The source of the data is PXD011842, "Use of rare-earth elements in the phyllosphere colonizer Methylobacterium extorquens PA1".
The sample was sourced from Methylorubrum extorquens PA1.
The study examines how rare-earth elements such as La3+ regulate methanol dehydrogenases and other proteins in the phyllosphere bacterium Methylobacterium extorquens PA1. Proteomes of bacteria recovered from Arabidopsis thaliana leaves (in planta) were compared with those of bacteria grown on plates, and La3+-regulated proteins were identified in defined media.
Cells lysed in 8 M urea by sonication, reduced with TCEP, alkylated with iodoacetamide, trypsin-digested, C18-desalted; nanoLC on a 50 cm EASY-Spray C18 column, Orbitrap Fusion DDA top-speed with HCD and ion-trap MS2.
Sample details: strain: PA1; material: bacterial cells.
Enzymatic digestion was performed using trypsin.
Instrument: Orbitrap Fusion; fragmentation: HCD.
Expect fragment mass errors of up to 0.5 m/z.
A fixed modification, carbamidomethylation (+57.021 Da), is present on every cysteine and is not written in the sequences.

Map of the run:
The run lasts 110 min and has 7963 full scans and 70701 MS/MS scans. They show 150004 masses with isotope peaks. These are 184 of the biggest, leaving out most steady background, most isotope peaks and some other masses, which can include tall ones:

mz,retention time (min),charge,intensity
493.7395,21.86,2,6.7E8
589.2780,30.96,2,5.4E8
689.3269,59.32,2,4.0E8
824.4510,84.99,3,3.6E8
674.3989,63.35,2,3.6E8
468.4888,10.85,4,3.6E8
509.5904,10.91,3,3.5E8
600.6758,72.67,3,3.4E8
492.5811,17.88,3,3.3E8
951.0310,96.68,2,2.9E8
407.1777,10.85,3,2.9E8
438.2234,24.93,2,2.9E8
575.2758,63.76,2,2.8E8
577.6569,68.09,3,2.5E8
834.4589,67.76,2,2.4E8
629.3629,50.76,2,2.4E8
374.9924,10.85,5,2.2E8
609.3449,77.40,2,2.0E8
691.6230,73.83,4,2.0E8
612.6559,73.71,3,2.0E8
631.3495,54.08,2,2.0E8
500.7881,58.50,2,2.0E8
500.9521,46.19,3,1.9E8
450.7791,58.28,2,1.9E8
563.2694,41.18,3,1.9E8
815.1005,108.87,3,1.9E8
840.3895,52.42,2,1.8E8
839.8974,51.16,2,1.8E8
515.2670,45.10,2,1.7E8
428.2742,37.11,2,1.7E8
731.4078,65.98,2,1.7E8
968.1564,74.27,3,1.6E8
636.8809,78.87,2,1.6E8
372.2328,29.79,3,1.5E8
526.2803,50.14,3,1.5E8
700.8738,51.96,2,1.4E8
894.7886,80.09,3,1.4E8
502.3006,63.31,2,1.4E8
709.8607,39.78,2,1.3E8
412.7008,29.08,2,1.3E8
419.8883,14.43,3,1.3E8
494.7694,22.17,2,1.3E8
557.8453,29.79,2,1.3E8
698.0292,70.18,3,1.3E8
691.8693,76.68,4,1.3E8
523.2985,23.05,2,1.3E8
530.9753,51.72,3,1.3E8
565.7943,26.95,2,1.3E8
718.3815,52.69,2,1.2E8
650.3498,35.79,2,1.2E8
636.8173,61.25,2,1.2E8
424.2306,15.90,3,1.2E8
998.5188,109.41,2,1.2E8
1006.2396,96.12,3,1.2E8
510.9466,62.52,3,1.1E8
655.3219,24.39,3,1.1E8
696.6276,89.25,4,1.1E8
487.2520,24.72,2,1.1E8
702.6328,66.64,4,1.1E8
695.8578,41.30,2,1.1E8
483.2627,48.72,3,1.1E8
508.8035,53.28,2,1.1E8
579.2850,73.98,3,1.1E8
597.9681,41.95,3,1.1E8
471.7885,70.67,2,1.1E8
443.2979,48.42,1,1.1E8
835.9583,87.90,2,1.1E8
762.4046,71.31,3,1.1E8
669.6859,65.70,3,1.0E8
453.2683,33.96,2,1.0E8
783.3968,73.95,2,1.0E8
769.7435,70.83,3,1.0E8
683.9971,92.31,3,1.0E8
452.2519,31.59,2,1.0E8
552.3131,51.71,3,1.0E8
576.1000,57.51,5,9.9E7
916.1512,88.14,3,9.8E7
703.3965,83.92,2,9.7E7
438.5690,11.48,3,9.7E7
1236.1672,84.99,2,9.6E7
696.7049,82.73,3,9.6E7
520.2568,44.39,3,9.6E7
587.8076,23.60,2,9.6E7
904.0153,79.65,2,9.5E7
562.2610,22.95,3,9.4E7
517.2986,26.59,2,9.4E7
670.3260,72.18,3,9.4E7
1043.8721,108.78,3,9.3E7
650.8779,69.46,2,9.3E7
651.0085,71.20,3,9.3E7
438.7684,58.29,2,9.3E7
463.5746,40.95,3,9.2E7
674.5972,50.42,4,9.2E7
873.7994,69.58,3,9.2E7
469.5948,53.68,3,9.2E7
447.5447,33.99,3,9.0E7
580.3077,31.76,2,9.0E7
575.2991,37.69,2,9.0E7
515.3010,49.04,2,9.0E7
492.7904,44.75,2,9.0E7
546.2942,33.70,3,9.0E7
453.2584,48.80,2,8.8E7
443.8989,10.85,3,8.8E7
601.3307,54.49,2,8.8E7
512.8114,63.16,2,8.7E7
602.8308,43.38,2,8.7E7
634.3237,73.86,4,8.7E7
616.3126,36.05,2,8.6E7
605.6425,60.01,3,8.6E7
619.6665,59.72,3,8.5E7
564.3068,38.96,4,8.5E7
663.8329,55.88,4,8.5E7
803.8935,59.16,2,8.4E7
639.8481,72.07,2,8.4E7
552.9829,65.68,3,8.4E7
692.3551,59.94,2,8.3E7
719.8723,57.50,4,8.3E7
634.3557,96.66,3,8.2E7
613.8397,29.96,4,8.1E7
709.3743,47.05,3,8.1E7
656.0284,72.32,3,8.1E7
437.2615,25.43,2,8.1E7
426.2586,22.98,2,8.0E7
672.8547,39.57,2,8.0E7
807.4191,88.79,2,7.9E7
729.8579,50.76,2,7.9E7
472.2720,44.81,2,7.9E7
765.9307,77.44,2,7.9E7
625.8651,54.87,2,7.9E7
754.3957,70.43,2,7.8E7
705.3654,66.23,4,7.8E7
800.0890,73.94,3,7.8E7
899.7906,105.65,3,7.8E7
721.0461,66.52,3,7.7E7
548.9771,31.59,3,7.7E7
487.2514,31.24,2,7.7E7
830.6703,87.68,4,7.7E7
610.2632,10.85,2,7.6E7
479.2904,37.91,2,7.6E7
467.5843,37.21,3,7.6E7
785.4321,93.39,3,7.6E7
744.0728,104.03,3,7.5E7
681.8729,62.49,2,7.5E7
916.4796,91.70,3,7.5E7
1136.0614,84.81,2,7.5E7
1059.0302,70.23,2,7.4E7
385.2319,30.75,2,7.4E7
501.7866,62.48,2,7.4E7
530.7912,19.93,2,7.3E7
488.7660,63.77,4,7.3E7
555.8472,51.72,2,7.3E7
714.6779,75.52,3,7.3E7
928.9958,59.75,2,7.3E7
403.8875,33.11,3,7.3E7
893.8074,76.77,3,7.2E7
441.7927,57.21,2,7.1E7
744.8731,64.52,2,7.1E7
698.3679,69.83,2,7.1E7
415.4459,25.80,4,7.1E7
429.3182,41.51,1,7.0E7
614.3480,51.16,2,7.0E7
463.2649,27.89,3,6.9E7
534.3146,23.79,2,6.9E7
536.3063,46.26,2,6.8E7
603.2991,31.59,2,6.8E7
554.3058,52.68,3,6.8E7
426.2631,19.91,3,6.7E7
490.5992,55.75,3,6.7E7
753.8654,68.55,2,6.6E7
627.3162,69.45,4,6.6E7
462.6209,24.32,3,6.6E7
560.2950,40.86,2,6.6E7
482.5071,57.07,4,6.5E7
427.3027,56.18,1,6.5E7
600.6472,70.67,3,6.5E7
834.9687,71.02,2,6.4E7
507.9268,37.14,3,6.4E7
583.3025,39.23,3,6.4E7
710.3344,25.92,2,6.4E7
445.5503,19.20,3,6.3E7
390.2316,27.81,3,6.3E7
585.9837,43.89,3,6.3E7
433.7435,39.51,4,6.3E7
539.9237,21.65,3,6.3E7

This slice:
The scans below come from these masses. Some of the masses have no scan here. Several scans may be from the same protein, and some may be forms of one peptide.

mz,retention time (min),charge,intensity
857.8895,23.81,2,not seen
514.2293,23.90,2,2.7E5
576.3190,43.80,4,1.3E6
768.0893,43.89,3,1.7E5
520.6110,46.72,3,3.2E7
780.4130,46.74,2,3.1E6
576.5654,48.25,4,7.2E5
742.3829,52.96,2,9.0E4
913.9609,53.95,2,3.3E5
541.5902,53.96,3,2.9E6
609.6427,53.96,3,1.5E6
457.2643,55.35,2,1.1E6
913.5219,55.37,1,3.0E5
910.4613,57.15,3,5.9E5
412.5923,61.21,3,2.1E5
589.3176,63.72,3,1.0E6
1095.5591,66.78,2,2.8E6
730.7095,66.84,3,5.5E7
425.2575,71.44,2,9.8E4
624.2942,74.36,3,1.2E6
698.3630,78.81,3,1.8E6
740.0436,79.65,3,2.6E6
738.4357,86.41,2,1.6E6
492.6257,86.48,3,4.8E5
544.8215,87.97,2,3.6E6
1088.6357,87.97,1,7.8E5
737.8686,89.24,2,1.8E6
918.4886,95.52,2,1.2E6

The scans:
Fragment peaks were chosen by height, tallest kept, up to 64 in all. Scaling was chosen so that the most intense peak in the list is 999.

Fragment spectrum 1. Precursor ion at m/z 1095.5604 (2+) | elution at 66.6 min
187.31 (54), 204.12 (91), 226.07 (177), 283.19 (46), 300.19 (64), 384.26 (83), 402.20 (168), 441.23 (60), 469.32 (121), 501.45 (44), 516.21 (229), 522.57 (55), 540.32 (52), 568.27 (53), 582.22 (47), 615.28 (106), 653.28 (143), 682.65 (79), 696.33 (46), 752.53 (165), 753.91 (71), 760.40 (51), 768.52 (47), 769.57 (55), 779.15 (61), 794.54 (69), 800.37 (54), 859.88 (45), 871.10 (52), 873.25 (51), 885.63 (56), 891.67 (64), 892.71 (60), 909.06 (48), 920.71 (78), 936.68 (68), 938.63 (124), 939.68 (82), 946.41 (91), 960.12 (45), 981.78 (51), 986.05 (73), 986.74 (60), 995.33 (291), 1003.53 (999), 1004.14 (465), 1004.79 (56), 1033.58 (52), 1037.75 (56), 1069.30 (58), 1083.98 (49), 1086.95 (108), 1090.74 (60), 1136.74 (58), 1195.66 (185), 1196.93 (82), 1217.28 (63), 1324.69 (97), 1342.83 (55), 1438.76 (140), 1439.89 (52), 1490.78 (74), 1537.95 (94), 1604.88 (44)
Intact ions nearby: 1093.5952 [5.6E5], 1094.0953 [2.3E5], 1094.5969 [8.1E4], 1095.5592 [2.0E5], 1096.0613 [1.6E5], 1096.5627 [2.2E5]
Best candidate: ALPQGWVNEGTVWHVNPTGK
Match confidence: 99%
From: S-adenosylmethionine synthase (metK, A9W731, Methylorubrum extorquens)
Annotated peaks: 204.12 -> y2; 384.26 -> y4-H2O; 402.20 -> y4; 516.21 -> y5; 615.28 -> y6; 653.28 -> b6; 752.53 -> b7 or y7; 769.57 -> y14(2+); 938.63 -> y8; 939.68 -> y8 isotope; 995.33 -> b9; 1003.53 -> y18(2+); 1037.75 -> y9; 1136.74 -> b11-NH3; 1195.66 -> y11; 1324.69 -> y12; 1438.76 -> y13 or b13; 1537.95 -> y14

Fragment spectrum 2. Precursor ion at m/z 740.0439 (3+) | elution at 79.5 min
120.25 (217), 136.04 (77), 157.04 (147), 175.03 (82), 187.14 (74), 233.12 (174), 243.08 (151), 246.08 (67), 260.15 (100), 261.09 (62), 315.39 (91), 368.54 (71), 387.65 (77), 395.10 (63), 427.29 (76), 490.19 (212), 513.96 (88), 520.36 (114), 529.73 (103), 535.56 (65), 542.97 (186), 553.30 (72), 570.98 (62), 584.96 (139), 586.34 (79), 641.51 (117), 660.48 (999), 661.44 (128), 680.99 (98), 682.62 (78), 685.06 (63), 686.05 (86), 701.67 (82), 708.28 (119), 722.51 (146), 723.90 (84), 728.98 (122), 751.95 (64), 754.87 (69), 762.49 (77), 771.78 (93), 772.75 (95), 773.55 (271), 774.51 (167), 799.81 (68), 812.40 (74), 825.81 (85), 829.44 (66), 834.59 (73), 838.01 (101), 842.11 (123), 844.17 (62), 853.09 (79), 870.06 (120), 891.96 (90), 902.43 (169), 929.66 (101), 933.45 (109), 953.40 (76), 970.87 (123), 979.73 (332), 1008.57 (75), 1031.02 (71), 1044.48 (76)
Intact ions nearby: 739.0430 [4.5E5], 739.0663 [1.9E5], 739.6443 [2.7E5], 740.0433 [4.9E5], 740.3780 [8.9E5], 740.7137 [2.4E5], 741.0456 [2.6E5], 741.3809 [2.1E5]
Best candidate: LFTGWRDPELTELGIDEAR
Match confidence: 90%
From: 2,3-bisphosphoglycerate-dependent phosphoglycerate mutase (gpmA, A9W5P5, Methylorubrum extorquens)
Annotated peaks: 120.25 -> immonium F; 175.03 -> y1; 233.12 -> a2; 490.19 -> y4; 542.97 -> b9-H2O(2+); 586.34 -> y5-NH3; 660.48 -> y6; 661.44 -> y6 isotope; 773.55 -> y7; 774.51 -> y7 isotope; 902.43 -> y8; 979.73 -> y17(2+)

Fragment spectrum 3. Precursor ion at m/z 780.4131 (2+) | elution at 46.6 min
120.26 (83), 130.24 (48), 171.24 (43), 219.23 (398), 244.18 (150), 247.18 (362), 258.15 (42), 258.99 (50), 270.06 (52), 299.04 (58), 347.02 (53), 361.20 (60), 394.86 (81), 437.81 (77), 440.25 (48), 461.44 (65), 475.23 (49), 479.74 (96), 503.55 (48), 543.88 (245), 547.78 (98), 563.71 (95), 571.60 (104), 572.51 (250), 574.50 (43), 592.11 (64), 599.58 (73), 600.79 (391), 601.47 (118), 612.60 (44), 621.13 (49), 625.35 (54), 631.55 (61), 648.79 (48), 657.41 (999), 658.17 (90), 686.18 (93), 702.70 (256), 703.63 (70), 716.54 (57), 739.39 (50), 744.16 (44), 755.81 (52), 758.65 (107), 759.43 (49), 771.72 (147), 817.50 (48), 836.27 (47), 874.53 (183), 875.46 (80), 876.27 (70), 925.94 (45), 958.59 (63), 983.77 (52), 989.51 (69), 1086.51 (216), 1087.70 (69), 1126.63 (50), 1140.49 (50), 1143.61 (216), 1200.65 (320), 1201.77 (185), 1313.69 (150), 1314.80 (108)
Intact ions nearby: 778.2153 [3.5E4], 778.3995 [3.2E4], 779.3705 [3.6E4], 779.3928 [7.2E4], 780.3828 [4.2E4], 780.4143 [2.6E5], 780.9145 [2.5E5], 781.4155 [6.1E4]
Best candidate: FVIGGPDGDAGLTGRK
Match confidence: 99%
From: S-adenosylmethionine synthase (metK, A9W731, Methylorubrum extorquens)
Annotated peaks: 219.23 -> a2; 247.18 -> b2; 437.81 -> y9(2+); 461.44 -> y4; 543.88 -> y11(2+); 572.51 -> y12(2+); 574.50 -> y5; 600.79 -> y13(2+); 631.55 -> y6; 657.41 -> y14(2+); 771.72 -> prec-H2O(2+); 817.50 -> y8; 874.53 -> y9; 875.46 -> y9 isotope; 958.59 -> a11; 989.51 -> y10; 1086.51 -> y11; 1087.70 -> y11 isotope; 1126.63 -> y12-NH3; 1143.61 -> y12; 1200.65 -> y13; 1201.77 -> y13 isotope; 1313.69 -> y14; 1314.80 -> y14 isotope

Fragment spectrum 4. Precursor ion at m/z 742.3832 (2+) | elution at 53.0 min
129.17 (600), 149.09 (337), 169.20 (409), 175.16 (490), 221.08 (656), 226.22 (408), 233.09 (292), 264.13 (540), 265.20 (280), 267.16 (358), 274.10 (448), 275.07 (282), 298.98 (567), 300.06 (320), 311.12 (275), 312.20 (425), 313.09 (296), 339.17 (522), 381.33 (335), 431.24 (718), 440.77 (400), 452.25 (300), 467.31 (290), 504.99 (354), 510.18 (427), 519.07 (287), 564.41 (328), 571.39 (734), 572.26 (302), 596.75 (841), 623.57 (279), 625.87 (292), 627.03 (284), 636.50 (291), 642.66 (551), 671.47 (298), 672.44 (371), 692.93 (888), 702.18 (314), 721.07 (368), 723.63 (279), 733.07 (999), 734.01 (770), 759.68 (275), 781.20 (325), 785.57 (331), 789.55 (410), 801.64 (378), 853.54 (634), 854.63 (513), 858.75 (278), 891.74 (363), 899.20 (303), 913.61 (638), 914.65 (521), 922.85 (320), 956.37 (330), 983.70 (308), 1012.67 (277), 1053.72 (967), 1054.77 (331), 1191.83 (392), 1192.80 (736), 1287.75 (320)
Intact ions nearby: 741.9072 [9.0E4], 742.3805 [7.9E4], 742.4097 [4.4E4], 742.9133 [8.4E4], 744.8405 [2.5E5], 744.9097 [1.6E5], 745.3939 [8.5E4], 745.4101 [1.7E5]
Best candidate: VPDCVQLTPEAVR
Match confidence: 99%
From: UPF0260 protein BK022_08850 (BK022_08850, A0A1S1P6X7, Methylorubrum extorquens)
Annotated peaks: 169.20 -> a2; 175.16 -> y1; 312.20 -> b3; 571.39 -> y5; 572.26 -> y5 isotope; 671.47 -> a6; 672.44 -> y6; 692.93 -> y12(2+); 785.57 -> y7; 913.61 -> y8; 1012.67 -> y9; 1287.75 -> y11

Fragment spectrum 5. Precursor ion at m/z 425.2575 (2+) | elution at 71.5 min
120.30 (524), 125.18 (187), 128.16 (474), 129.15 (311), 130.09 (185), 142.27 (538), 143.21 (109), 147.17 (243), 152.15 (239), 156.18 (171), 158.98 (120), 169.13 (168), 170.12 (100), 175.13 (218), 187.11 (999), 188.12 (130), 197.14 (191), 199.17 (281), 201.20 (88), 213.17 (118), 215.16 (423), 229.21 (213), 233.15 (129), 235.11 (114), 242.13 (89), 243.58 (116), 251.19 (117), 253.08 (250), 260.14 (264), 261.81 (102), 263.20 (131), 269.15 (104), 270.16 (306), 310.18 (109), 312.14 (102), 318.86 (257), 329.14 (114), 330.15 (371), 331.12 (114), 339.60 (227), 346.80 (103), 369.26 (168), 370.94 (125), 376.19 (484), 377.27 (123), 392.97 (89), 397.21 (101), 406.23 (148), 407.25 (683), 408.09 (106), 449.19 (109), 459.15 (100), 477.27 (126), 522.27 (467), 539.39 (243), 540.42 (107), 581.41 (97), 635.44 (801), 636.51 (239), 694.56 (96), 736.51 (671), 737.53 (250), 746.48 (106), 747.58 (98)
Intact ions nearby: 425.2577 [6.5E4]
Best candidate: LTLDFLK
Match confidence: 99%
From: PD-(D/E)XK endonuclease-like domain-containing protein (TK0001_0886, A0A2N9AJG0, Methylorubrum extorquens)
Annotated peaks: 147.17 -> y1; 187.11 -> a2; 197.14 -> b2-H2O; 215.16 -> b2; 260.14 -> y2; 261.81 -> y4(2+); 310.18 -> b3-H2O; 407.25 -> y3; 408.09 -> y3 isotope; 522.27 -> y4; 635.44 -> y5; 636.51 -> y5 isotope; 736.51 -> y6; 737.53 -> y6 isotope

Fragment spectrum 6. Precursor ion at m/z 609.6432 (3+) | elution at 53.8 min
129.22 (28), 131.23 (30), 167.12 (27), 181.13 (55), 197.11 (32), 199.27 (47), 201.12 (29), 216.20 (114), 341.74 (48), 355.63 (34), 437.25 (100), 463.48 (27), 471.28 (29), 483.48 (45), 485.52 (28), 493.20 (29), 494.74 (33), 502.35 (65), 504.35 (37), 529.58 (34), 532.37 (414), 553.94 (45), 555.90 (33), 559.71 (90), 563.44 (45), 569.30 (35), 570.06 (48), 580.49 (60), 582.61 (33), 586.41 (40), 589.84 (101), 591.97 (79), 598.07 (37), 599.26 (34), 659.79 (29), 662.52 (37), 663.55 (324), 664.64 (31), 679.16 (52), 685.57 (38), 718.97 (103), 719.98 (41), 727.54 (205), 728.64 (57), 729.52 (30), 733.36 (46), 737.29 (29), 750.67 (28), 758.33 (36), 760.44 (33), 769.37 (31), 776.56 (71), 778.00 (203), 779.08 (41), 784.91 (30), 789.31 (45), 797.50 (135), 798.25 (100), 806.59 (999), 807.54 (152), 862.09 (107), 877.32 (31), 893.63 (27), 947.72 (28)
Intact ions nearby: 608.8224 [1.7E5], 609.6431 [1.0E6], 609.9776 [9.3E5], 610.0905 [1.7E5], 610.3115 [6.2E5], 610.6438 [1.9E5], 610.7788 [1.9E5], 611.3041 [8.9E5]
Best candidate: SQGTQFDVAFTSNLRR
Match confidence: 90%
From: 2,3-bisphosphoglycerate-dependent phosphoglycerate mutase (gpmA, A9W5P5, Methylorubrum extorquens)
Annotated peaks: 216.20 -> b2; 502.35 -> b5; 532.37 -> y9(2+); 589.84 -> y10(2+); 663.55 -> y11(2+); 727.54 -> y12(2+); 778.00 -> y13(2+); 797.50 -> y14-H2O(2+); 806.59 -> y14(2+); 893.63 -> y7

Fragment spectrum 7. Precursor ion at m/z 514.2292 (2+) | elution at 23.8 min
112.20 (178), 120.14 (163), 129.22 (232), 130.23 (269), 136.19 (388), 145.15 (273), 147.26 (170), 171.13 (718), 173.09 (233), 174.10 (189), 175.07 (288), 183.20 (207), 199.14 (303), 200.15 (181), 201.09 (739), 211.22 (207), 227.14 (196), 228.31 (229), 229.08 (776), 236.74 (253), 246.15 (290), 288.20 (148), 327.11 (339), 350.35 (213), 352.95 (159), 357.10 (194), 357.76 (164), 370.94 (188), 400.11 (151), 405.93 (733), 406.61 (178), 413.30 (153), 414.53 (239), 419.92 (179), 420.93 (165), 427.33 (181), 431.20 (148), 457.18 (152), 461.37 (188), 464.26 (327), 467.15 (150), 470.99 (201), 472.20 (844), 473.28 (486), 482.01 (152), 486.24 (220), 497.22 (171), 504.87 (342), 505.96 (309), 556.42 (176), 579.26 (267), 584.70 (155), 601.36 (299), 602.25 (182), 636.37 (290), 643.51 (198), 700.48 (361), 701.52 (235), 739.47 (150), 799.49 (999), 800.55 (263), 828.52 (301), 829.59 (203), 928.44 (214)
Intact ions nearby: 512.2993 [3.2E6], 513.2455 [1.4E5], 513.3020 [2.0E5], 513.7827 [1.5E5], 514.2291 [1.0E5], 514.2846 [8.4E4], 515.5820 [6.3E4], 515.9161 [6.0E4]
Best candidate: VEYGDGTMR
Match confidence: 99%
From: DUF2093 domain-containing protein (BK022_27295, Q8VMU8, Methylorubrum extorquens)
Annotated peaks: 136.19 -> immonium Y; 175.07 -> y1; 201.09 -> a2; 211.22 -> b2-H2O; 229.08 -> b2; 288.20 -> y2-H2O; 431.20 -> b4-H2O; 464.26 -> y4; 504.87 -> prec-H2O(2+); 579.26 -> y5; 636.37 -> y6; 799.49 -> y7; 800.55 -> y7 isotope; 928.44 -> y8

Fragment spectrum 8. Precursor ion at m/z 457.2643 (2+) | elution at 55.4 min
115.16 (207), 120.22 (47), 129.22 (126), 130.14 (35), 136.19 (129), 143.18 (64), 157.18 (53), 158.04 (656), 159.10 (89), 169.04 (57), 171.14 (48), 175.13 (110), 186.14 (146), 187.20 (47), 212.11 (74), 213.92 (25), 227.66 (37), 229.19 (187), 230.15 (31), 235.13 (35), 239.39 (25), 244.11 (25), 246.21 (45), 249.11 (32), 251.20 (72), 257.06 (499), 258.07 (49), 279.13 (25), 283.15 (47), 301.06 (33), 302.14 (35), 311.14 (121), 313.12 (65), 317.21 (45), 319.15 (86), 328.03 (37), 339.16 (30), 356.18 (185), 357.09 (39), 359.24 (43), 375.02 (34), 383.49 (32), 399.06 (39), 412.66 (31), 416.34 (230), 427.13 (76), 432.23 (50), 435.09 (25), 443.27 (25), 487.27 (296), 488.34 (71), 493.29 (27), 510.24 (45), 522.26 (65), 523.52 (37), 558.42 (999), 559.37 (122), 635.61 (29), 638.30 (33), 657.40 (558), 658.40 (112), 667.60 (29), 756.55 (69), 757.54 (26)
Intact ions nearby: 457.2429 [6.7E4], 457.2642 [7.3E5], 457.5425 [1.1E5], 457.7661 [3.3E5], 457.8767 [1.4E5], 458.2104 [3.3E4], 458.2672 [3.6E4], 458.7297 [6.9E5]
Best candidate: (carb)-NVVAAGLAR
Match confidence: 90%
From: S-adenosylmethionine synthase (metK, A9W731, Methylorubrum extorquens)
Annotated peaks: 158.04 -> b1; 175.13 -> y1; 229.19 -> a2 or y2-NH3; 246.21 -> y2; 257.06 -> b2; 339.16 -> b3-NH3; 356.18 -> b3; 357.09 -> b3 isotope; 359.24 -> y3; 416.34 -> y4; 427.13 -> b4; 487.27 -> y5; 488.34 -> y5 isotope; 558.42 -> y6; 559.37 -> y6 isotope; 657.40 -> y7; 658.40 -> y7 isotope; 756.55 -> y8; 757.54 -> y8 isotope

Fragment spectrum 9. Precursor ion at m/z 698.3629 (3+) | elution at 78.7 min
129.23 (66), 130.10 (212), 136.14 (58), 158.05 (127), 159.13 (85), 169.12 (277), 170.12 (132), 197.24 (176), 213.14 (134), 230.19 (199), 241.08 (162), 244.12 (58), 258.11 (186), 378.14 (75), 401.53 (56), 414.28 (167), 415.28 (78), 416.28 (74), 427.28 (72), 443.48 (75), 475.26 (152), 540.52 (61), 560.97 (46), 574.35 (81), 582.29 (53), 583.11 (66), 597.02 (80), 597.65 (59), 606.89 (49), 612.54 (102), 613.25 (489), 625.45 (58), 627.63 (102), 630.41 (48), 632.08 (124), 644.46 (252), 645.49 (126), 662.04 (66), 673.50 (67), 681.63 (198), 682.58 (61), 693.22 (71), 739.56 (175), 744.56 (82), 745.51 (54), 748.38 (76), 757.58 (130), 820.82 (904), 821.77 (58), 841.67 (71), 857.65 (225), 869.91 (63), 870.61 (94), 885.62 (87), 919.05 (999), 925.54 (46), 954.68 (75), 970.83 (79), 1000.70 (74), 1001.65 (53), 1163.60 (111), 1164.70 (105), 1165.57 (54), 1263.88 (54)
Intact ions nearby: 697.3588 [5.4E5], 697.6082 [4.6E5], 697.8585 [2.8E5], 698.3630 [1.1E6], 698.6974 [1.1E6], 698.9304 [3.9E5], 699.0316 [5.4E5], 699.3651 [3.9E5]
Best candidate: WAPVYDVVYDKLTEPAAR
Match confidence: 99%
From: SAM-dependent methyltransferase (BK022_17430, A0A1S1P4Z0, Methylorubrum extorquens)
Annotated peaks: 136.14 -> immonium Y; 158.05 -> y1-NH3; 230.19 -> a2; 241.08 -> b2-NH3; 258.11 -> b2; 414.28 -> y4; 443.48 -> y8(2+); 582.29 -> y10(2+); 632.08 -> y11(2+); 644.46 -> y6; 645.49 -> y6 isotope; 681.63 -> y12(2+); 757.58 -> y7; 820.82 -> y14(2+); 869.91 -> y15(2+); 885.62 -> y8; 1000.70 -> y9; 1001.65 -> y9 isotope; 1163.60 -> y10

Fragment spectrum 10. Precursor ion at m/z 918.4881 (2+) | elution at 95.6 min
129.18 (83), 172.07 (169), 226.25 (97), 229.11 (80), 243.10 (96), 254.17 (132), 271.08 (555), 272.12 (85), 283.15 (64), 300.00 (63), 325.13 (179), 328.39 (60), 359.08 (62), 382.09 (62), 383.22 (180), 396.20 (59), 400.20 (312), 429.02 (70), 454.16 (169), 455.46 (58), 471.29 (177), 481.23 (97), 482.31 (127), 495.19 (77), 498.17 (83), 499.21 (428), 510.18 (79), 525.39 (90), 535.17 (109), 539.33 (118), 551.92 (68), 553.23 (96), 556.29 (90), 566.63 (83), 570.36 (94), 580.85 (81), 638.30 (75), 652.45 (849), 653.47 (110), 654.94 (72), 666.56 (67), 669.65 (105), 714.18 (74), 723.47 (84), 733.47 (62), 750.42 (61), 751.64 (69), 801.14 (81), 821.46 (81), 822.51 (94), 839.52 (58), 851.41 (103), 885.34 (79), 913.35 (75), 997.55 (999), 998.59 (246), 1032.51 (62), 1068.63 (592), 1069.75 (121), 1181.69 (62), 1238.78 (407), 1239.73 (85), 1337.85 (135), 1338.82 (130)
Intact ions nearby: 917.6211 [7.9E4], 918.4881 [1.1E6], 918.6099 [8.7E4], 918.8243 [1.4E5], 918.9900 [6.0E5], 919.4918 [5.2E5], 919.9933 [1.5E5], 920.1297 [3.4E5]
Best candidate: NGVEVVGLAPTFPGGFFK
Match confidence: 99%
From: SAM-dependent methyltransferase (BK022_17430, A0A1S1P4Z0, Methylorubrum extorquens)
Annotated peaks: 129.18 -> y1-H2O; 172.07 -> b2; 243.10 -> a3; 254.17 -> b3-NH3; 271.08 -> b3; 382.09 -> b4-H2O; 383.22 -> b4-NH3; 400.20 -> b4; 471.29 -> a5; 481.23 -> b5-H2O or y4-NH3; 482.31 -> b5-NH3; 498.17 -> y4; 499.21 -> b5; 535.17 -> y10(2+); 570.36 -> a6; 638.30 -> b7-NH3; 652.45 -> y6; 653.47 -> y6 isotope; 669.65 -> y13(2+); 750.42 -> b8-H2O; 751.64 -> b8-NH3; 821.46 -> b9-H2O; 822.51 -> b9-NH3; 839.52 -> b9; 997.55 -> y9; 998.59 -> y9 isotope; 1068.63 -> y10; 1069.75 -> y10 isotope; 1181.69 -> y11; 1238.78 -> y12; 1239.73 -> y12 isotope; 1337.85 -> y13

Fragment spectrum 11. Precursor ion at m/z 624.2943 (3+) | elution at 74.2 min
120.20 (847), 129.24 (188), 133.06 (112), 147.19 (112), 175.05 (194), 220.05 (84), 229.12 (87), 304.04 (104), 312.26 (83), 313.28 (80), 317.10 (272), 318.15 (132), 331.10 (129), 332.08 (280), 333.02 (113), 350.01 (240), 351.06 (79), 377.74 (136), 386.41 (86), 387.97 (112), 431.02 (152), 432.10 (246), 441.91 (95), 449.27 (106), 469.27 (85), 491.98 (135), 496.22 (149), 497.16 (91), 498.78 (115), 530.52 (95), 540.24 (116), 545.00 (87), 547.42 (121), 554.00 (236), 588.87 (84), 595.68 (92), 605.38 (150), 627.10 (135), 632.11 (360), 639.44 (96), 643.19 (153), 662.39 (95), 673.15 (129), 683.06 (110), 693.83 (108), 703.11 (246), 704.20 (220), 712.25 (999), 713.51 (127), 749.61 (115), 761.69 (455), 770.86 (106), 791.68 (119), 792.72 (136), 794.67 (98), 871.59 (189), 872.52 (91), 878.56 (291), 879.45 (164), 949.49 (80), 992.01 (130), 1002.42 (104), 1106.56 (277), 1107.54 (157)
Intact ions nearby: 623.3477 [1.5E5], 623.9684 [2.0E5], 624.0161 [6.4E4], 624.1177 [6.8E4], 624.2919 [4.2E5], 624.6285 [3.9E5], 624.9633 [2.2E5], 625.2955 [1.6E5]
Best candidate: DSFVCGVDLSEDMLKR
Match confidence: 99%
From: SAM-dependent methyltransferase (BK022_17430, A0A1S1P4Z0, Methylorubrum extorquens)
Annotated peaks: 120.20 -> immonium F; 175.05 -> y1; 332.08 -> b3-H2O or y5(2+); 350.01 -> b3; 351.06 -> b3 isotope; 449.27 -> b4; 496.22 -> y8(2+); 547.42 -> y4; 554.00 -> y9(2+); 605.38 -> b11(2+); 632.11 -> y11(2+); 662.39 -> y5; 712.25 -> y12(2+); 761.69 -> y13(2+); 878.56 -> y7 or y15(2+); 1106.56 -> y9; 1107.54 -> y9 isotope

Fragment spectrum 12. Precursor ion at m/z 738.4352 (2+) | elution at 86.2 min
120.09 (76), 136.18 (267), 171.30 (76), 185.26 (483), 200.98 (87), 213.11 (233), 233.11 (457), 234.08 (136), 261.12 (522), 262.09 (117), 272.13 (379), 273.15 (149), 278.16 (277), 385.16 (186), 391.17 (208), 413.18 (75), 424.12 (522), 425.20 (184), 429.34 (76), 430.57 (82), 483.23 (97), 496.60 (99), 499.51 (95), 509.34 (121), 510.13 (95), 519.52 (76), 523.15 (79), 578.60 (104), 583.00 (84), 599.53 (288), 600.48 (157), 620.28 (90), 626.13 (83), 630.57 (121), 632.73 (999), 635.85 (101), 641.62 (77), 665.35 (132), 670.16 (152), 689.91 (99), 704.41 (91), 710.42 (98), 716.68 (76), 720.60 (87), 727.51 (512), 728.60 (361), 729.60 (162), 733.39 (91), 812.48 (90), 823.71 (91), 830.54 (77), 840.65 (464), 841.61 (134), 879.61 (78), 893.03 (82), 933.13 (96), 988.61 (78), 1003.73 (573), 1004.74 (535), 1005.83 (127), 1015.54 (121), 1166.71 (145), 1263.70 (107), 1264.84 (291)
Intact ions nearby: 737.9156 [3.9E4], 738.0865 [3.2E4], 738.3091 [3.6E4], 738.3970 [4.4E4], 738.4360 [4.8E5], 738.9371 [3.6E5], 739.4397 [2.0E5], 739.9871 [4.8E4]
Best candidate: VLPYYIQTILPR
Match confidence: 99%
From: 2,3-bisphosphoglycerate-dependent phosphoglycerate mutase (gpmA, A9W5P5, Methylorubrum extorquens)
Annotated peaks: 136.18 -> immonium Y; 185.26 -> a2; 213.11 -> b2; 272.13 -> y2; 385.16 -> y3; 599.53 -> y5; 632.73 -> y10(2+); 710.42 -> y6-NH3; 727.51 -> y6; 840.65 -> y7; 841.61 -> y7 isotope; 1003.73 -> y8; 1166.71 -> y9; 1263.70 -> y10

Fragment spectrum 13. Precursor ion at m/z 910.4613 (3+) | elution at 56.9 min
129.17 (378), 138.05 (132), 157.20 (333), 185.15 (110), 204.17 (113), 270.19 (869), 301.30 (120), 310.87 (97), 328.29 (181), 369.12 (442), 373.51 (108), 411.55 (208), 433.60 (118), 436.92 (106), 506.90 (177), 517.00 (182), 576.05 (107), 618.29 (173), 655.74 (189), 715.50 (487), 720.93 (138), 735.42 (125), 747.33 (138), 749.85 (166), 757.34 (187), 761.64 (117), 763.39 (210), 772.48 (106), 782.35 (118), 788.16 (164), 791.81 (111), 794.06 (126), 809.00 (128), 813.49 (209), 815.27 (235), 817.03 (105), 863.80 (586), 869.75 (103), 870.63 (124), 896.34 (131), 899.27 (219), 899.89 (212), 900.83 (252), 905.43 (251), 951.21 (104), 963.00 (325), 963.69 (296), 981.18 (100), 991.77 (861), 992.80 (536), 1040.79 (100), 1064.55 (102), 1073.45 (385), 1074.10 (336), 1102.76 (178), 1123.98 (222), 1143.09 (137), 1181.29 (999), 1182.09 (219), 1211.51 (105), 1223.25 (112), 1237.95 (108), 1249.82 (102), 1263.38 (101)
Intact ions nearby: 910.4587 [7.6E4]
Best candidate: (carb)-IIVDTYGGAAPHGGGAFSGKDPTKVDR
Match confidence: 85%
Other candidates: anything else (15%)
From: S-adenosylmethionine synthase (metK, A9W731, Methylorubrum extorquens)
Annotated peaks: 129.17 -> a1; 157.20 -> b1 or y1-H2O; 270.19 -> b2; 369.12 -> b3; 618.29 -> y5; 715.50 -> y6; 813.49 -> y7-NH3; 863.80 -> y17(2+); 899.27 -> y18(2+); 963.00 -> y20(2+); 991.77 -> y21(2+); 1073.45 -> y22(2+); 1102.76 -> y10; 1123.98 -> y23(2+); 1181.29 -> y24(2+); 1249.82 -> y11

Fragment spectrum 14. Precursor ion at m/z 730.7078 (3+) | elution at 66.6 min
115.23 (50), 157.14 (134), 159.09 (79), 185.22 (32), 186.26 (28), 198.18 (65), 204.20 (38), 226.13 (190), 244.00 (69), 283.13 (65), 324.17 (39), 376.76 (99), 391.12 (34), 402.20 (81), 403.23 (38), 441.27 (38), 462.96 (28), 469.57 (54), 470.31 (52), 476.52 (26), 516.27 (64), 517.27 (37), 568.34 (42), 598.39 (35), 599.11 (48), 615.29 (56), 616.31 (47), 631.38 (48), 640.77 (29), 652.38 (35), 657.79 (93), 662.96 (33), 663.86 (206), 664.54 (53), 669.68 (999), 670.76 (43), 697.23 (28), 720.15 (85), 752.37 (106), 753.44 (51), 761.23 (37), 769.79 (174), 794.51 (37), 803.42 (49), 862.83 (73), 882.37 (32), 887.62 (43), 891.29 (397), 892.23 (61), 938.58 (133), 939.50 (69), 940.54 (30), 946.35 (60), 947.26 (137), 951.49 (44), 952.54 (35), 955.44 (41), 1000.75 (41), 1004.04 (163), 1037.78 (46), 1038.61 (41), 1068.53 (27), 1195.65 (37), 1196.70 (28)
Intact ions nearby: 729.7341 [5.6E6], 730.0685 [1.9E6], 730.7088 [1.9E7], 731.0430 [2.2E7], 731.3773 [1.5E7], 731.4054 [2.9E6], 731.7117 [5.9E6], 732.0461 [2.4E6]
Same neutral mass as scan 1, in a different charge state and at about the same time. The peaks in common include scan 1's y2, y4, y5, y6, y8, y11 and y14(2+).
Best candidate: ALPQGWVNEGTVWHVNPTGK
Match confidence: 99%
From: S-adenosylmethionine synthase (metK, A9W731, Methylorubrum extorquens)
Annotated peaks: 157.14 -> a2; 159.09 -> immonium W; 185.22 -> b2; 204.20 -> y2; 376.76 -> y7(2+) or b7(2+); 402.20 -> y4; 516.27 -> y5; 615.29 -> y6; 662.96 -> y12(2+); 669.68 -> y18(3+); 720.15 -> y13(2+) or b13(2+); 752.37 -> y7 or b7; 769.79 -> y14(2+); 891.29 -> y16(2+); 938.58 -> y8; 939.50 -> y8 isotope; 1195.65 -> y11; 1196.70 -> y11 isotope

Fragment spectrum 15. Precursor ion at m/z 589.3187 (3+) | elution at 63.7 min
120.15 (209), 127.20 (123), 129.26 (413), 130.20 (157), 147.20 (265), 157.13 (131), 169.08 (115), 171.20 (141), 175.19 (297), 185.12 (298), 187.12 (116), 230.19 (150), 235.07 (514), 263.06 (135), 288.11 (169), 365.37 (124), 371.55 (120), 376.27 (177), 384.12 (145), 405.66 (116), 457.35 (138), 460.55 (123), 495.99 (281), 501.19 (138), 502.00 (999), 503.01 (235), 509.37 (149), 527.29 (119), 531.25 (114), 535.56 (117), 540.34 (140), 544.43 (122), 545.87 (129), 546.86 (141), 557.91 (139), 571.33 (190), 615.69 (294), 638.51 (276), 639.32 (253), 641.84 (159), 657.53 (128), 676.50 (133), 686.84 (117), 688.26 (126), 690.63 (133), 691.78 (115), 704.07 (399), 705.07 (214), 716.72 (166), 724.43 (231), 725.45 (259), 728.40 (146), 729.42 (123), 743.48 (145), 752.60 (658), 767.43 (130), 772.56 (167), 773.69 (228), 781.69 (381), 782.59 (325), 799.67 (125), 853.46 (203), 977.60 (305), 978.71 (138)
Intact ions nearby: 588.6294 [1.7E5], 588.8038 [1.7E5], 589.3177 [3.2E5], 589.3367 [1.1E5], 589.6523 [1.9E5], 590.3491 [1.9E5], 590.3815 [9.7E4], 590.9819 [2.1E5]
Best candidate: unidentified

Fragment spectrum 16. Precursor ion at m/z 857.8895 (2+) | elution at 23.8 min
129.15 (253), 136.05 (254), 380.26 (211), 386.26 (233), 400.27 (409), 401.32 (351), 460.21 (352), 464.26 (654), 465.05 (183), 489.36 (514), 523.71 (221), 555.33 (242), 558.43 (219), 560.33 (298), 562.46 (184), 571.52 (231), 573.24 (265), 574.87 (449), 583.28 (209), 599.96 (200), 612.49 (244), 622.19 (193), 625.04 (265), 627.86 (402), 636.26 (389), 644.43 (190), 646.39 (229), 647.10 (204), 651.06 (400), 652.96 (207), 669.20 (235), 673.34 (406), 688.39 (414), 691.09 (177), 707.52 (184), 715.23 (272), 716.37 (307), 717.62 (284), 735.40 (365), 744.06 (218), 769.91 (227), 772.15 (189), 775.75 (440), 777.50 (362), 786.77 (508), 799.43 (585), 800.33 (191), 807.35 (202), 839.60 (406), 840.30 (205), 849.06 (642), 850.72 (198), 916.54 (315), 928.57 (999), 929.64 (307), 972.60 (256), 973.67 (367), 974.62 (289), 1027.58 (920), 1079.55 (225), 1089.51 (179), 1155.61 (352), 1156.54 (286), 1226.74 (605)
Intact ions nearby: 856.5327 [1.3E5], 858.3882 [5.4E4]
Compared with scan 7, the neutral mass is about 687.32 Da heavier. Shared peaks include that scan's y4, y6, y7 and y8. Moved by the same mass: scan 7's b2 to 916.54 (b10 here).
Best candidate: GSTGGEAKVEYGDGTMR
Match confidence: 99%
From: DUF2093 domain-containing protein (BK022_27295, Q8VMU8, Methylorubrum extorquens)
Annotated peaks: 136.05 -> immonium Y; 464.26 -> y4; 489.36 -> b6; 560.33 -> b7; 636.26 -> y6; 688.39 -> b8; 735.40 -> y14(2+); 799.43 -> y7; 800.33 -> y7 isotope; 849.06 -> prec-H2O(2+); 916.54 -> b10; 928.57 -> y8; 929.64 -> y8 isotope; 1027.58 -> y9; 1079.55 -> b11; 1155.61 -> y10; 1156.54 -> y10 isotope; 1226.74 -> y11

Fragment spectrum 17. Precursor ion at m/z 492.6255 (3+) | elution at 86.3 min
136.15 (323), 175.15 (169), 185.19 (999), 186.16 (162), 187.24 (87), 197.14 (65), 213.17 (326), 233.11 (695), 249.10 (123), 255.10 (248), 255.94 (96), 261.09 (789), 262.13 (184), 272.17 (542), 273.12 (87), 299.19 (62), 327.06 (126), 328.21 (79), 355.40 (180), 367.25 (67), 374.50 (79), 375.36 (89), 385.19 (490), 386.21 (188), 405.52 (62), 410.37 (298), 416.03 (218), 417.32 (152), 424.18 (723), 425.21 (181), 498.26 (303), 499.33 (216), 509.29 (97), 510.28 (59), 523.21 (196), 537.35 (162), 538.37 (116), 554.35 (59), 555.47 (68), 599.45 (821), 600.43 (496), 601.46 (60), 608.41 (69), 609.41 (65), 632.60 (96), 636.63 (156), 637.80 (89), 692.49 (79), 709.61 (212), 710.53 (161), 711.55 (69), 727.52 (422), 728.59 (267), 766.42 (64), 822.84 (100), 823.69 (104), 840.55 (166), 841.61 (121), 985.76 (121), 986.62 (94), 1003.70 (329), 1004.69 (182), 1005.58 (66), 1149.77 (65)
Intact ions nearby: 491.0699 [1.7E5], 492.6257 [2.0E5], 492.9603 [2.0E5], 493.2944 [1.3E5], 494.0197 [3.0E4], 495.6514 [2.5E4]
The same neutral mass as scan 12, in a different charge state and at about the same time. The peaks in common include scan 12's b2, y2, y3, y5, y6, y7, y8 and y10(2+).
Best candidate: VLPYYIQTILPR
Match confidence: 99%
From: 2,3-bisphosphoglycerate-dependent phosphoglycerate mutase (gpmA, A9W5P5, Methylorubrum extorquens)
Annotated peaks: 136.15 -> immonium Y; 175.15 -> y1; 185.19 -> a2; 213.17 -> b2; 255.10 -> y2-NH3; 272.17 -> y2; 355.40 -> y6-H2O(2+); 367.25 -> y3-H2O; 375.36 -> b6(2+); 385.19 -> y3; 498.26 -> y4; 537.35 -> b9-H2O(2+); 599.45 -> y5; 608.41 -> a5; 632.60 -> y10(2+); 727.52 -> y6; 840.55 -> y7; 1003.70 -> y8; 1004.69 -> y8 isotope; 1149.77 -> y9-NH3

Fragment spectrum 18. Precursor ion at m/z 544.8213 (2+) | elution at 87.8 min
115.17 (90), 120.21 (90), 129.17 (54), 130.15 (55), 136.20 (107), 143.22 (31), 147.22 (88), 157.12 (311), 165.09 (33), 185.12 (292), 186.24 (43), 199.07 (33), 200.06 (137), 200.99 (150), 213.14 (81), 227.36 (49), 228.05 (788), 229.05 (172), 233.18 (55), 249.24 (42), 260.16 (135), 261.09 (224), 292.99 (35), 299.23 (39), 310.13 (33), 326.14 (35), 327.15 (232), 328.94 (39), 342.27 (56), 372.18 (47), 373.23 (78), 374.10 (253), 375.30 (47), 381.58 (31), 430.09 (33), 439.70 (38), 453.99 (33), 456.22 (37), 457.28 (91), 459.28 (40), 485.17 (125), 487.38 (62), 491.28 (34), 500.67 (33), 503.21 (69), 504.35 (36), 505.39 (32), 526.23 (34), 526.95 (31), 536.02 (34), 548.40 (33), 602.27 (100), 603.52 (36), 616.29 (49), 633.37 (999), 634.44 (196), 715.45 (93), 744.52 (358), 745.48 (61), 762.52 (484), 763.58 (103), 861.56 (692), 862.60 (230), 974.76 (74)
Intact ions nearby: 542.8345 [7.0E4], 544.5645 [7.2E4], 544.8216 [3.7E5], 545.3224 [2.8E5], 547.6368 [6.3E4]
Best candidate: (carb)-AIVEPYILK
Match confidence: 85%
Other candidates: anything else (15%)
From: S-adenosylmethionine synthase (metK, A9W731, Methylorubrum extorquens)
Annotated peaks: 115.17 -> b1; 129.17 -> y1-H2O; 130.15 -> y1-NH3; 136.20 -> immonium Y; 147.22 -> y1; 200.06 -> a2; 228.05 -> b2; 260.16 -> y2; 299.23 -> a3; 327.15 -> b3; 373.23 -> y3; 456.22 -> b4; 616.29 -> y5-NH3; 633.37 -> y5; 634.44 -> y5 isotope; 762.52 -> y6; 763.58 -> y6 isotope; 861.56 -> y7; 862.60 -> y7 isotope; 974.76 -> y8

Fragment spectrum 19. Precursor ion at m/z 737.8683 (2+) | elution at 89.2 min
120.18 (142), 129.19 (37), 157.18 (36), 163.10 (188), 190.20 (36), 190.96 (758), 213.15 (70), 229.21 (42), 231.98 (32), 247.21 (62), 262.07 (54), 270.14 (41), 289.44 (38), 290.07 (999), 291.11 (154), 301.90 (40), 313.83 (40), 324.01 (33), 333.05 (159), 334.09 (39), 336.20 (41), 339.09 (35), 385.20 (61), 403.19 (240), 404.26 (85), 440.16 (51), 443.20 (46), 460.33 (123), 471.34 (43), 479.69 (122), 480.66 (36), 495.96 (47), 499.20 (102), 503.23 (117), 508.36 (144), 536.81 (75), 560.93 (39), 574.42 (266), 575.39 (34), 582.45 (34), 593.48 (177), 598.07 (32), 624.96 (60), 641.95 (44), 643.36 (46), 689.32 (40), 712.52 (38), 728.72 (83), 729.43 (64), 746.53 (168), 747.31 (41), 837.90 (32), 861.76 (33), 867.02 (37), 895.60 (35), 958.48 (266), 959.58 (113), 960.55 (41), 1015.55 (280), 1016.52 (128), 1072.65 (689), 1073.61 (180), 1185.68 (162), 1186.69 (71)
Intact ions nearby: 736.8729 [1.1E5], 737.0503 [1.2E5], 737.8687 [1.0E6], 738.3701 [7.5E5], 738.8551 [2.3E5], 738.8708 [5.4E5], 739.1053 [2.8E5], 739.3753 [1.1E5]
Best candidate: (carb)-FVIGGPDGDAGLTGR
Match confidence: 80%
Other candidates: anything else (20%)
From: S-adenosylmethionine synthase (metK, A9W731, Methylorubrum extorquens), if the peptide is right
Annotated peaks: 120.18 -> immonium F; 157.18 -> y1-H2O; 163.10 -> a1; 190.96 -> b1; 231.98 -> y2; 262.07 -> a2; 290.07 -> b2; 333.05 -> y3; 385.20 -> b3-H2O; 403.19 -> b3; 404.26 -> b3 isotope; 460.33 -> b4; 479.69 -> y10(2+); 499.20 -> b5-H2O or y11-H2O(2+); 503.23 -> y5; 508.36 -> y11(2+); 536.81 -> y12(2+); 574.42 -> y6; 575.39 -> y6 isotope; 593.48 -> y13(2+); 689.32 -> y7; 728.72 -> prec-H2O(2+); 746.53 -> y8; 958.48 -> y10; 959.58 -> y10 isotope; 1015.55 -> y11; 1016.52 -> y11 isotope; 1072.65 -> y12; 1073.61 -> y12 isotope; 1185.68 -> y13; 1186.69 -> y13 isotope

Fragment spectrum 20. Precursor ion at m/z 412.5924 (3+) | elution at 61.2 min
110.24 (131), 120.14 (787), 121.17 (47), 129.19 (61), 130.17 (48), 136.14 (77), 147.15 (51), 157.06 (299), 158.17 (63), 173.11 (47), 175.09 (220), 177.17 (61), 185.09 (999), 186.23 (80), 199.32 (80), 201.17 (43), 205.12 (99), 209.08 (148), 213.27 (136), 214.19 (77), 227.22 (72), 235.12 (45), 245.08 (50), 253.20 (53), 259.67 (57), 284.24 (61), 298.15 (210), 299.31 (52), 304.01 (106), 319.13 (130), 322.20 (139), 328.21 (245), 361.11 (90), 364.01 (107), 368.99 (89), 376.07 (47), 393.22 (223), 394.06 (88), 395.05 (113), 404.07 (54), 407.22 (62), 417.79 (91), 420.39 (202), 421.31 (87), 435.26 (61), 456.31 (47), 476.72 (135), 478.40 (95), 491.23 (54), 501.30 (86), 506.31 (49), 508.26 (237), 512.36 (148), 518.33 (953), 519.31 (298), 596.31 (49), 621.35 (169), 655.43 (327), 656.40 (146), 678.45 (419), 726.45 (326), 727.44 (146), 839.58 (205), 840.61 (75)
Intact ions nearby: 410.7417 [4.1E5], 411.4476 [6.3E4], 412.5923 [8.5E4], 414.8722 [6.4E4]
Best candidate: VIALLAHPFVR
Match confidence: 99%
From: PD-(D/E)XK endonuclease-like domain-containing protein (TK0001_0886, A0A2N9AJG0, Methylorubrum extorquens)
Annotated peaks: 110.24 -> immonium H; 120.14 -> immonium F; 175.09 -> y1; 185.09 -> a2; 213.27 -> b2; 259.67 -> y4(2+); 284.24 -> b3; 328.21 -> y5(2+); 364.01 -> y6(2+); 420.39 -> y7(2+); 421.31 -> y3; 476.72 -> y8(2+); 501.30 -> y4-NH3; 512.36 -> y9(2+); 518.33 -> y4; 519.31 -> y4 isotope; 655.43 -> y5; 656.40 -> y5 isotope; 726.45 -> y6; 727.44 -> y6 isotope; 839.58 -> y7; 840.61 -> y7 isotope

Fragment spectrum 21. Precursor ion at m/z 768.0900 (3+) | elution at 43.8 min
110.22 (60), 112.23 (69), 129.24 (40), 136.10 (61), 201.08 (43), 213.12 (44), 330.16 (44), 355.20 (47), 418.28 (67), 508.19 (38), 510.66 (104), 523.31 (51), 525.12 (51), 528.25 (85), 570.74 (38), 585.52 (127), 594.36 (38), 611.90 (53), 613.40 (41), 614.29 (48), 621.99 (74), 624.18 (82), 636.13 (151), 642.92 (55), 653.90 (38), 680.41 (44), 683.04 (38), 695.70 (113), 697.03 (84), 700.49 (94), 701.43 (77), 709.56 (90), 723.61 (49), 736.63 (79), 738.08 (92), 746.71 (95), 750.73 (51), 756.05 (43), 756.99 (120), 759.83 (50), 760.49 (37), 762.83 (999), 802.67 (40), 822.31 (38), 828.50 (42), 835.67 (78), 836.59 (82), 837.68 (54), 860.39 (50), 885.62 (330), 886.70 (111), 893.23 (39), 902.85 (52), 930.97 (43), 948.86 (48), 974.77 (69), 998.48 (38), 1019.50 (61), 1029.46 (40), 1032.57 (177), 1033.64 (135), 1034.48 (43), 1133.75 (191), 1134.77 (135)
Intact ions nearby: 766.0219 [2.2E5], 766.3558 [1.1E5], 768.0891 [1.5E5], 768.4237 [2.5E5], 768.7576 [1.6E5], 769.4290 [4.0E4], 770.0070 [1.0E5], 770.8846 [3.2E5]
Best candidate: VVRPGGGIVLANHFGQSNGPVAR
Match confidence: 99%
From: SAM-dependent methyltransferase (BK022_17430, A0A1S1P4Z0, Methylorubrum extorquens)
Annotated peaks: 110.22 -> immonium H; 510.66 -> b11(2+); 585.52 -> y11(2+); 613.40 -> y6; 636.13 -> b13(2+); 700.49 -> y7; 709.56 -> b14(2+); 736.63 -> b8; 738.08 -> b15(2+); 828.50 -> y8; 835.67 -> b9; 836.59 -> b17-H2O(2+); 885.62 -> y9; 886.70 -> y9 isotope; 902.85 -> b18(2+); 948.86 -> b10; 974.77 -> y20(2+); 1032.57 -> y10; 1033.64 -> y10 isotope; 1133.75 -> b12; 1134.77 -> b12 isotope

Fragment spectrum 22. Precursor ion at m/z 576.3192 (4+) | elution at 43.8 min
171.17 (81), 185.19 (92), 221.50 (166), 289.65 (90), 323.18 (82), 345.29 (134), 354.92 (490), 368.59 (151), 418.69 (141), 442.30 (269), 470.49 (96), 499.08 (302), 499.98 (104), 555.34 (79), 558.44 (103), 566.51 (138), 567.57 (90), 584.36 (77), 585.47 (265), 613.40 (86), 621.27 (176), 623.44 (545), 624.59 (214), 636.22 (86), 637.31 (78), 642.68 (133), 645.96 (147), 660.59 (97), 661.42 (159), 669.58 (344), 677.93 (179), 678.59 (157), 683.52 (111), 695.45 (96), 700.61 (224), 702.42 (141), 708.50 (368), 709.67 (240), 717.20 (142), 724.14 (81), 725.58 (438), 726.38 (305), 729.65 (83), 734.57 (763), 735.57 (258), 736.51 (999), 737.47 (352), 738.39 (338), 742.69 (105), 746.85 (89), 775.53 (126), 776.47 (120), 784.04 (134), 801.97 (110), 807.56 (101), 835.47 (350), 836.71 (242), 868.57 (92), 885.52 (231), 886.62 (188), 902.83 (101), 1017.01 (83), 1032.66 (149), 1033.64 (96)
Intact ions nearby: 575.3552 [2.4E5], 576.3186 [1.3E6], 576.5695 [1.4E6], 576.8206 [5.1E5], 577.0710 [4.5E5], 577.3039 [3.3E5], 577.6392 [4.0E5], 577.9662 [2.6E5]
The same neutral mass as scan 21, at another charge and at about the same time. Recurring here: scan 21's b8, b9, b13(2+), b18(2+), y6, y9, y10 and y11(2+).
Best candidate: VVRPGGGIVLANHFGQSNGPVAR
Match confidence: 99%
From: SAM-dependent methyltransferase (BK022_17430, A0A1S1P4Z0, Methylorubrum extorquens)
Annotated peaks: 171.17 -> a2; 345.29 -> y3; 442.30 -> y4; 499.08 -> y5; 499.98 -> y5 isotope; 566.51 -> b6; 585.47 -> y11(2+); 613.40 -> y6; 621.27 -> b19(3+); 623.44 -> b7; 624.59 -> b7 isotope; 636.22 -> b13(2+); 642.68 -> y12(2+); 677.93 -> y13(2+); 700.61 -> y7 or b14-H2O(2+); 702.42 -> y21(3+); 734.57 -> y14(2+); 736.51 -> b8; 737.47 -> b8 isotope; 784.04 -> y15(2+); 801.97 -> b16(2+); 835.47 -> b9; 885.52 -> y9; 902.83 -> b18(2+); 1032.66 -> y10; 1033.64 -> y10 isotope

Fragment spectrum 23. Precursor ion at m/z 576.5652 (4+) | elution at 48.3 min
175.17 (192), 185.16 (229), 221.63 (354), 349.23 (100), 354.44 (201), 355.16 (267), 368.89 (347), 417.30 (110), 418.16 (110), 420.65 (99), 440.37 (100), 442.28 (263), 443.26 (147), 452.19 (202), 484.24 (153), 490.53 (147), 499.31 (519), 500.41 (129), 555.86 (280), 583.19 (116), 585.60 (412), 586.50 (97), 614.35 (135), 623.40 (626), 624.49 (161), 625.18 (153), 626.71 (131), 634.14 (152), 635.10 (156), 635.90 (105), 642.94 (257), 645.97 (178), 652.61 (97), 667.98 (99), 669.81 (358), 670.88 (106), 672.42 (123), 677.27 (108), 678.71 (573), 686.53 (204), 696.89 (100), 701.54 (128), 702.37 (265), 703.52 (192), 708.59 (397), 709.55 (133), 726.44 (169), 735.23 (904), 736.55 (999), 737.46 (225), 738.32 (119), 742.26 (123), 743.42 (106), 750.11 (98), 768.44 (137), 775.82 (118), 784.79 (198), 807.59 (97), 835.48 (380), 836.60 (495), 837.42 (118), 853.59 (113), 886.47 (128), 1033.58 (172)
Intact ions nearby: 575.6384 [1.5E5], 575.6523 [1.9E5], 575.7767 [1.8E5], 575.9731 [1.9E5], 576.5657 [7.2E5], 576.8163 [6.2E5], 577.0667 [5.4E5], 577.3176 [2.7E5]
Against scan 21, this peptide measures about 0.98 Da heavier. Recurring here: that scan's b8, b9 and y11(2+).
Best candidate: VVRPGGGIVLANHFGQSN(deam)GPVAR
Match confidence: 99%
From: SAM-dependent methyltransferase (BK022_17430, A0A1S1P4Z0, Methylorubrum extorquens)
Annotated peaks: 175.17 -> y1; 221.63 -> y4(2+); 355.16 -> b3; 368.89 -> b8(2+); 442.28 -> y4; 499.31 -> y5; 500.41 -> y5 isotope; 585.60 -> y11(2+); 614.35 -> y6; 623.40 -> b7; 624.49 -> b7 isotope; 642.94 -> y12(2+); 678.71 -> y13(2+); 735.23 -> y14(2+); 736.55 -> b8; 737.46 -> b8 isotope; 835.48 -> b9; 836.60 -> b17-H2O(2+); 886.47 -> y9; 1033.58 -> y10

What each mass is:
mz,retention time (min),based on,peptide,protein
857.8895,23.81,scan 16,GSTGGEAKVEYGDGTMR,DUF2093 domain-containing protein (Q8VMU8)
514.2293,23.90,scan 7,VEYGDGTMR,DUF2093 domain-containing protein (Q8VMU8)
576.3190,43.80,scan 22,VVRPGGGIVLANHFGQSNGPVAR,SAM-dependent methyltransferase (A0A1S1P4Z0)
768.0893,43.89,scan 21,VVRPGGGIVLANHFGQSNGPVAR,SAM-dependent methyltransferase (A0A1S1P4Z0)
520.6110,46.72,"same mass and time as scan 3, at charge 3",FVIGGPDGDAGLTGRK,metK
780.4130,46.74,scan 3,FVIGGPDGDAGLTGRK,metK
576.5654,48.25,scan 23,VVRPGGGIVLANHFGQSN(deam)GPVAR,SAM-dependent methyltransferase (A0A1S1P4Z0)
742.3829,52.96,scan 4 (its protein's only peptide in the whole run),VPDCVQLTPEAVR,UPF0260 protein BK022_08850 (A0A1S1P6X7) (rests on one peptide)
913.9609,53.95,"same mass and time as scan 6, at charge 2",SQGTQFDVAFTSNLRR,gpmA
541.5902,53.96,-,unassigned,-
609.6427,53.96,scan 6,SQGTQFDVAFTSNLRR,gpmA
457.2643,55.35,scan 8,(carb)-NVVAAGLAR,metK
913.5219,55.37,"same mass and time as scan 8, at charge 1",(carb)-NVVAAGLAR,metK
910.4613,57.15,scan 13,(carb)-IIVDTYGGAAPHGGGAFSGKDPTKVDR,metK
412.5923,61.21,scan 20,VIALLAHPFVR,PD-(D/E)XK endonuclease-like domain-containing protein (A0A2N9AJG0)
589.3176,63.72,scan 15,unassigned,-
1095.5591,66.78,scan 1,ALPQGWVNEGTVWHVNPTGK,metK
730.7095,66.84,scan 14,ALPQGWVNEGTVWHVNPTGK,metK
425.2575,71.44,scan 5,LTLDFLK,PD-(D/E)XK endonuclease-like domain-containing protein (A0A2N9AJG0)
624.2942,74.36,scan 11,DSFVCGVDLSEDMLKR,SAM-dependent methyltransferase (A0A1S1P4Z0)
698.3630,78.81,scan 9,WAPVYDVVYDKLTEPAAR,SAM-dependent methyltransferase (A0A1S1P4Z0)
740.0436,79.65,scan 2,LFTGWRDPELTELGIDEAR,gpmA
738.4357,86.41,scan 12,VLPYYIQTILPR,gpmA
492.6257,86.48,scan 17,VLPYYIQTILPR,gpmA
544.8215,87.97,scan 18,(carb)-AIVEPYILK,metK
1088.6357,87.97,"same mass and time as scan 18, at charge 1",(carb)-AIVEPYILK,metK
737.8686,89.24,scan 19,(carb)-FVIGGPDGDAGLTGR (uncertain),"metK, if the peptide is right"
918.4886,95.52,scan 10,NGVEVVGLAPTFPGGFFK,SAM-dependent methyltransferase (A0A1S1P4Z0)

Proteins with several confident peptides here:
- Scans 1, 3, 8, 13, 14 and 18: 5 peptides of S-adenosylmethionine synthase (metK, A9W731, Methylorubrum extorquens). These scans cover residues 207-278 and 290-298 of its 391 residues. Scan 19 may belong here too.
- Scans 2, 6, 12 and 17: 3 peptides of 2,3-bisphosphoglycerate-dependent phosphoglycerate mutase (gpmA, A9W5P5, Methylorubrum extorquens). These scans cover residues 20-38, 46-61 and 135-146 of its 212 residues.
- Scans 5 and 20: 2 peptides of PD-(D/E)XK endonuclease-like domain-containing protein (TK0001_0886, A0A2N9AJG0, Methylorubrum extorquens). These scans cover residues 185-191 and 447-457 of its 1047 residues.
- Scans 7 and 16: 2 peptides of DUF2093 domain-containing protein (BK022_27295, Q8VMU8, Methylorubrum extorquens). These scans cover residues 8-24 of its 74 residues.
- Scans 9, 10, 11, 21, 22 and 23: 4 peptides of SAM-dependent methyltransferase (BK022_17430, A0A1S1P4Z0, Methylorubrum extorquens). These scans cover residues 23-40, 70-85, 141-163 and 193-210 of its 218 residues.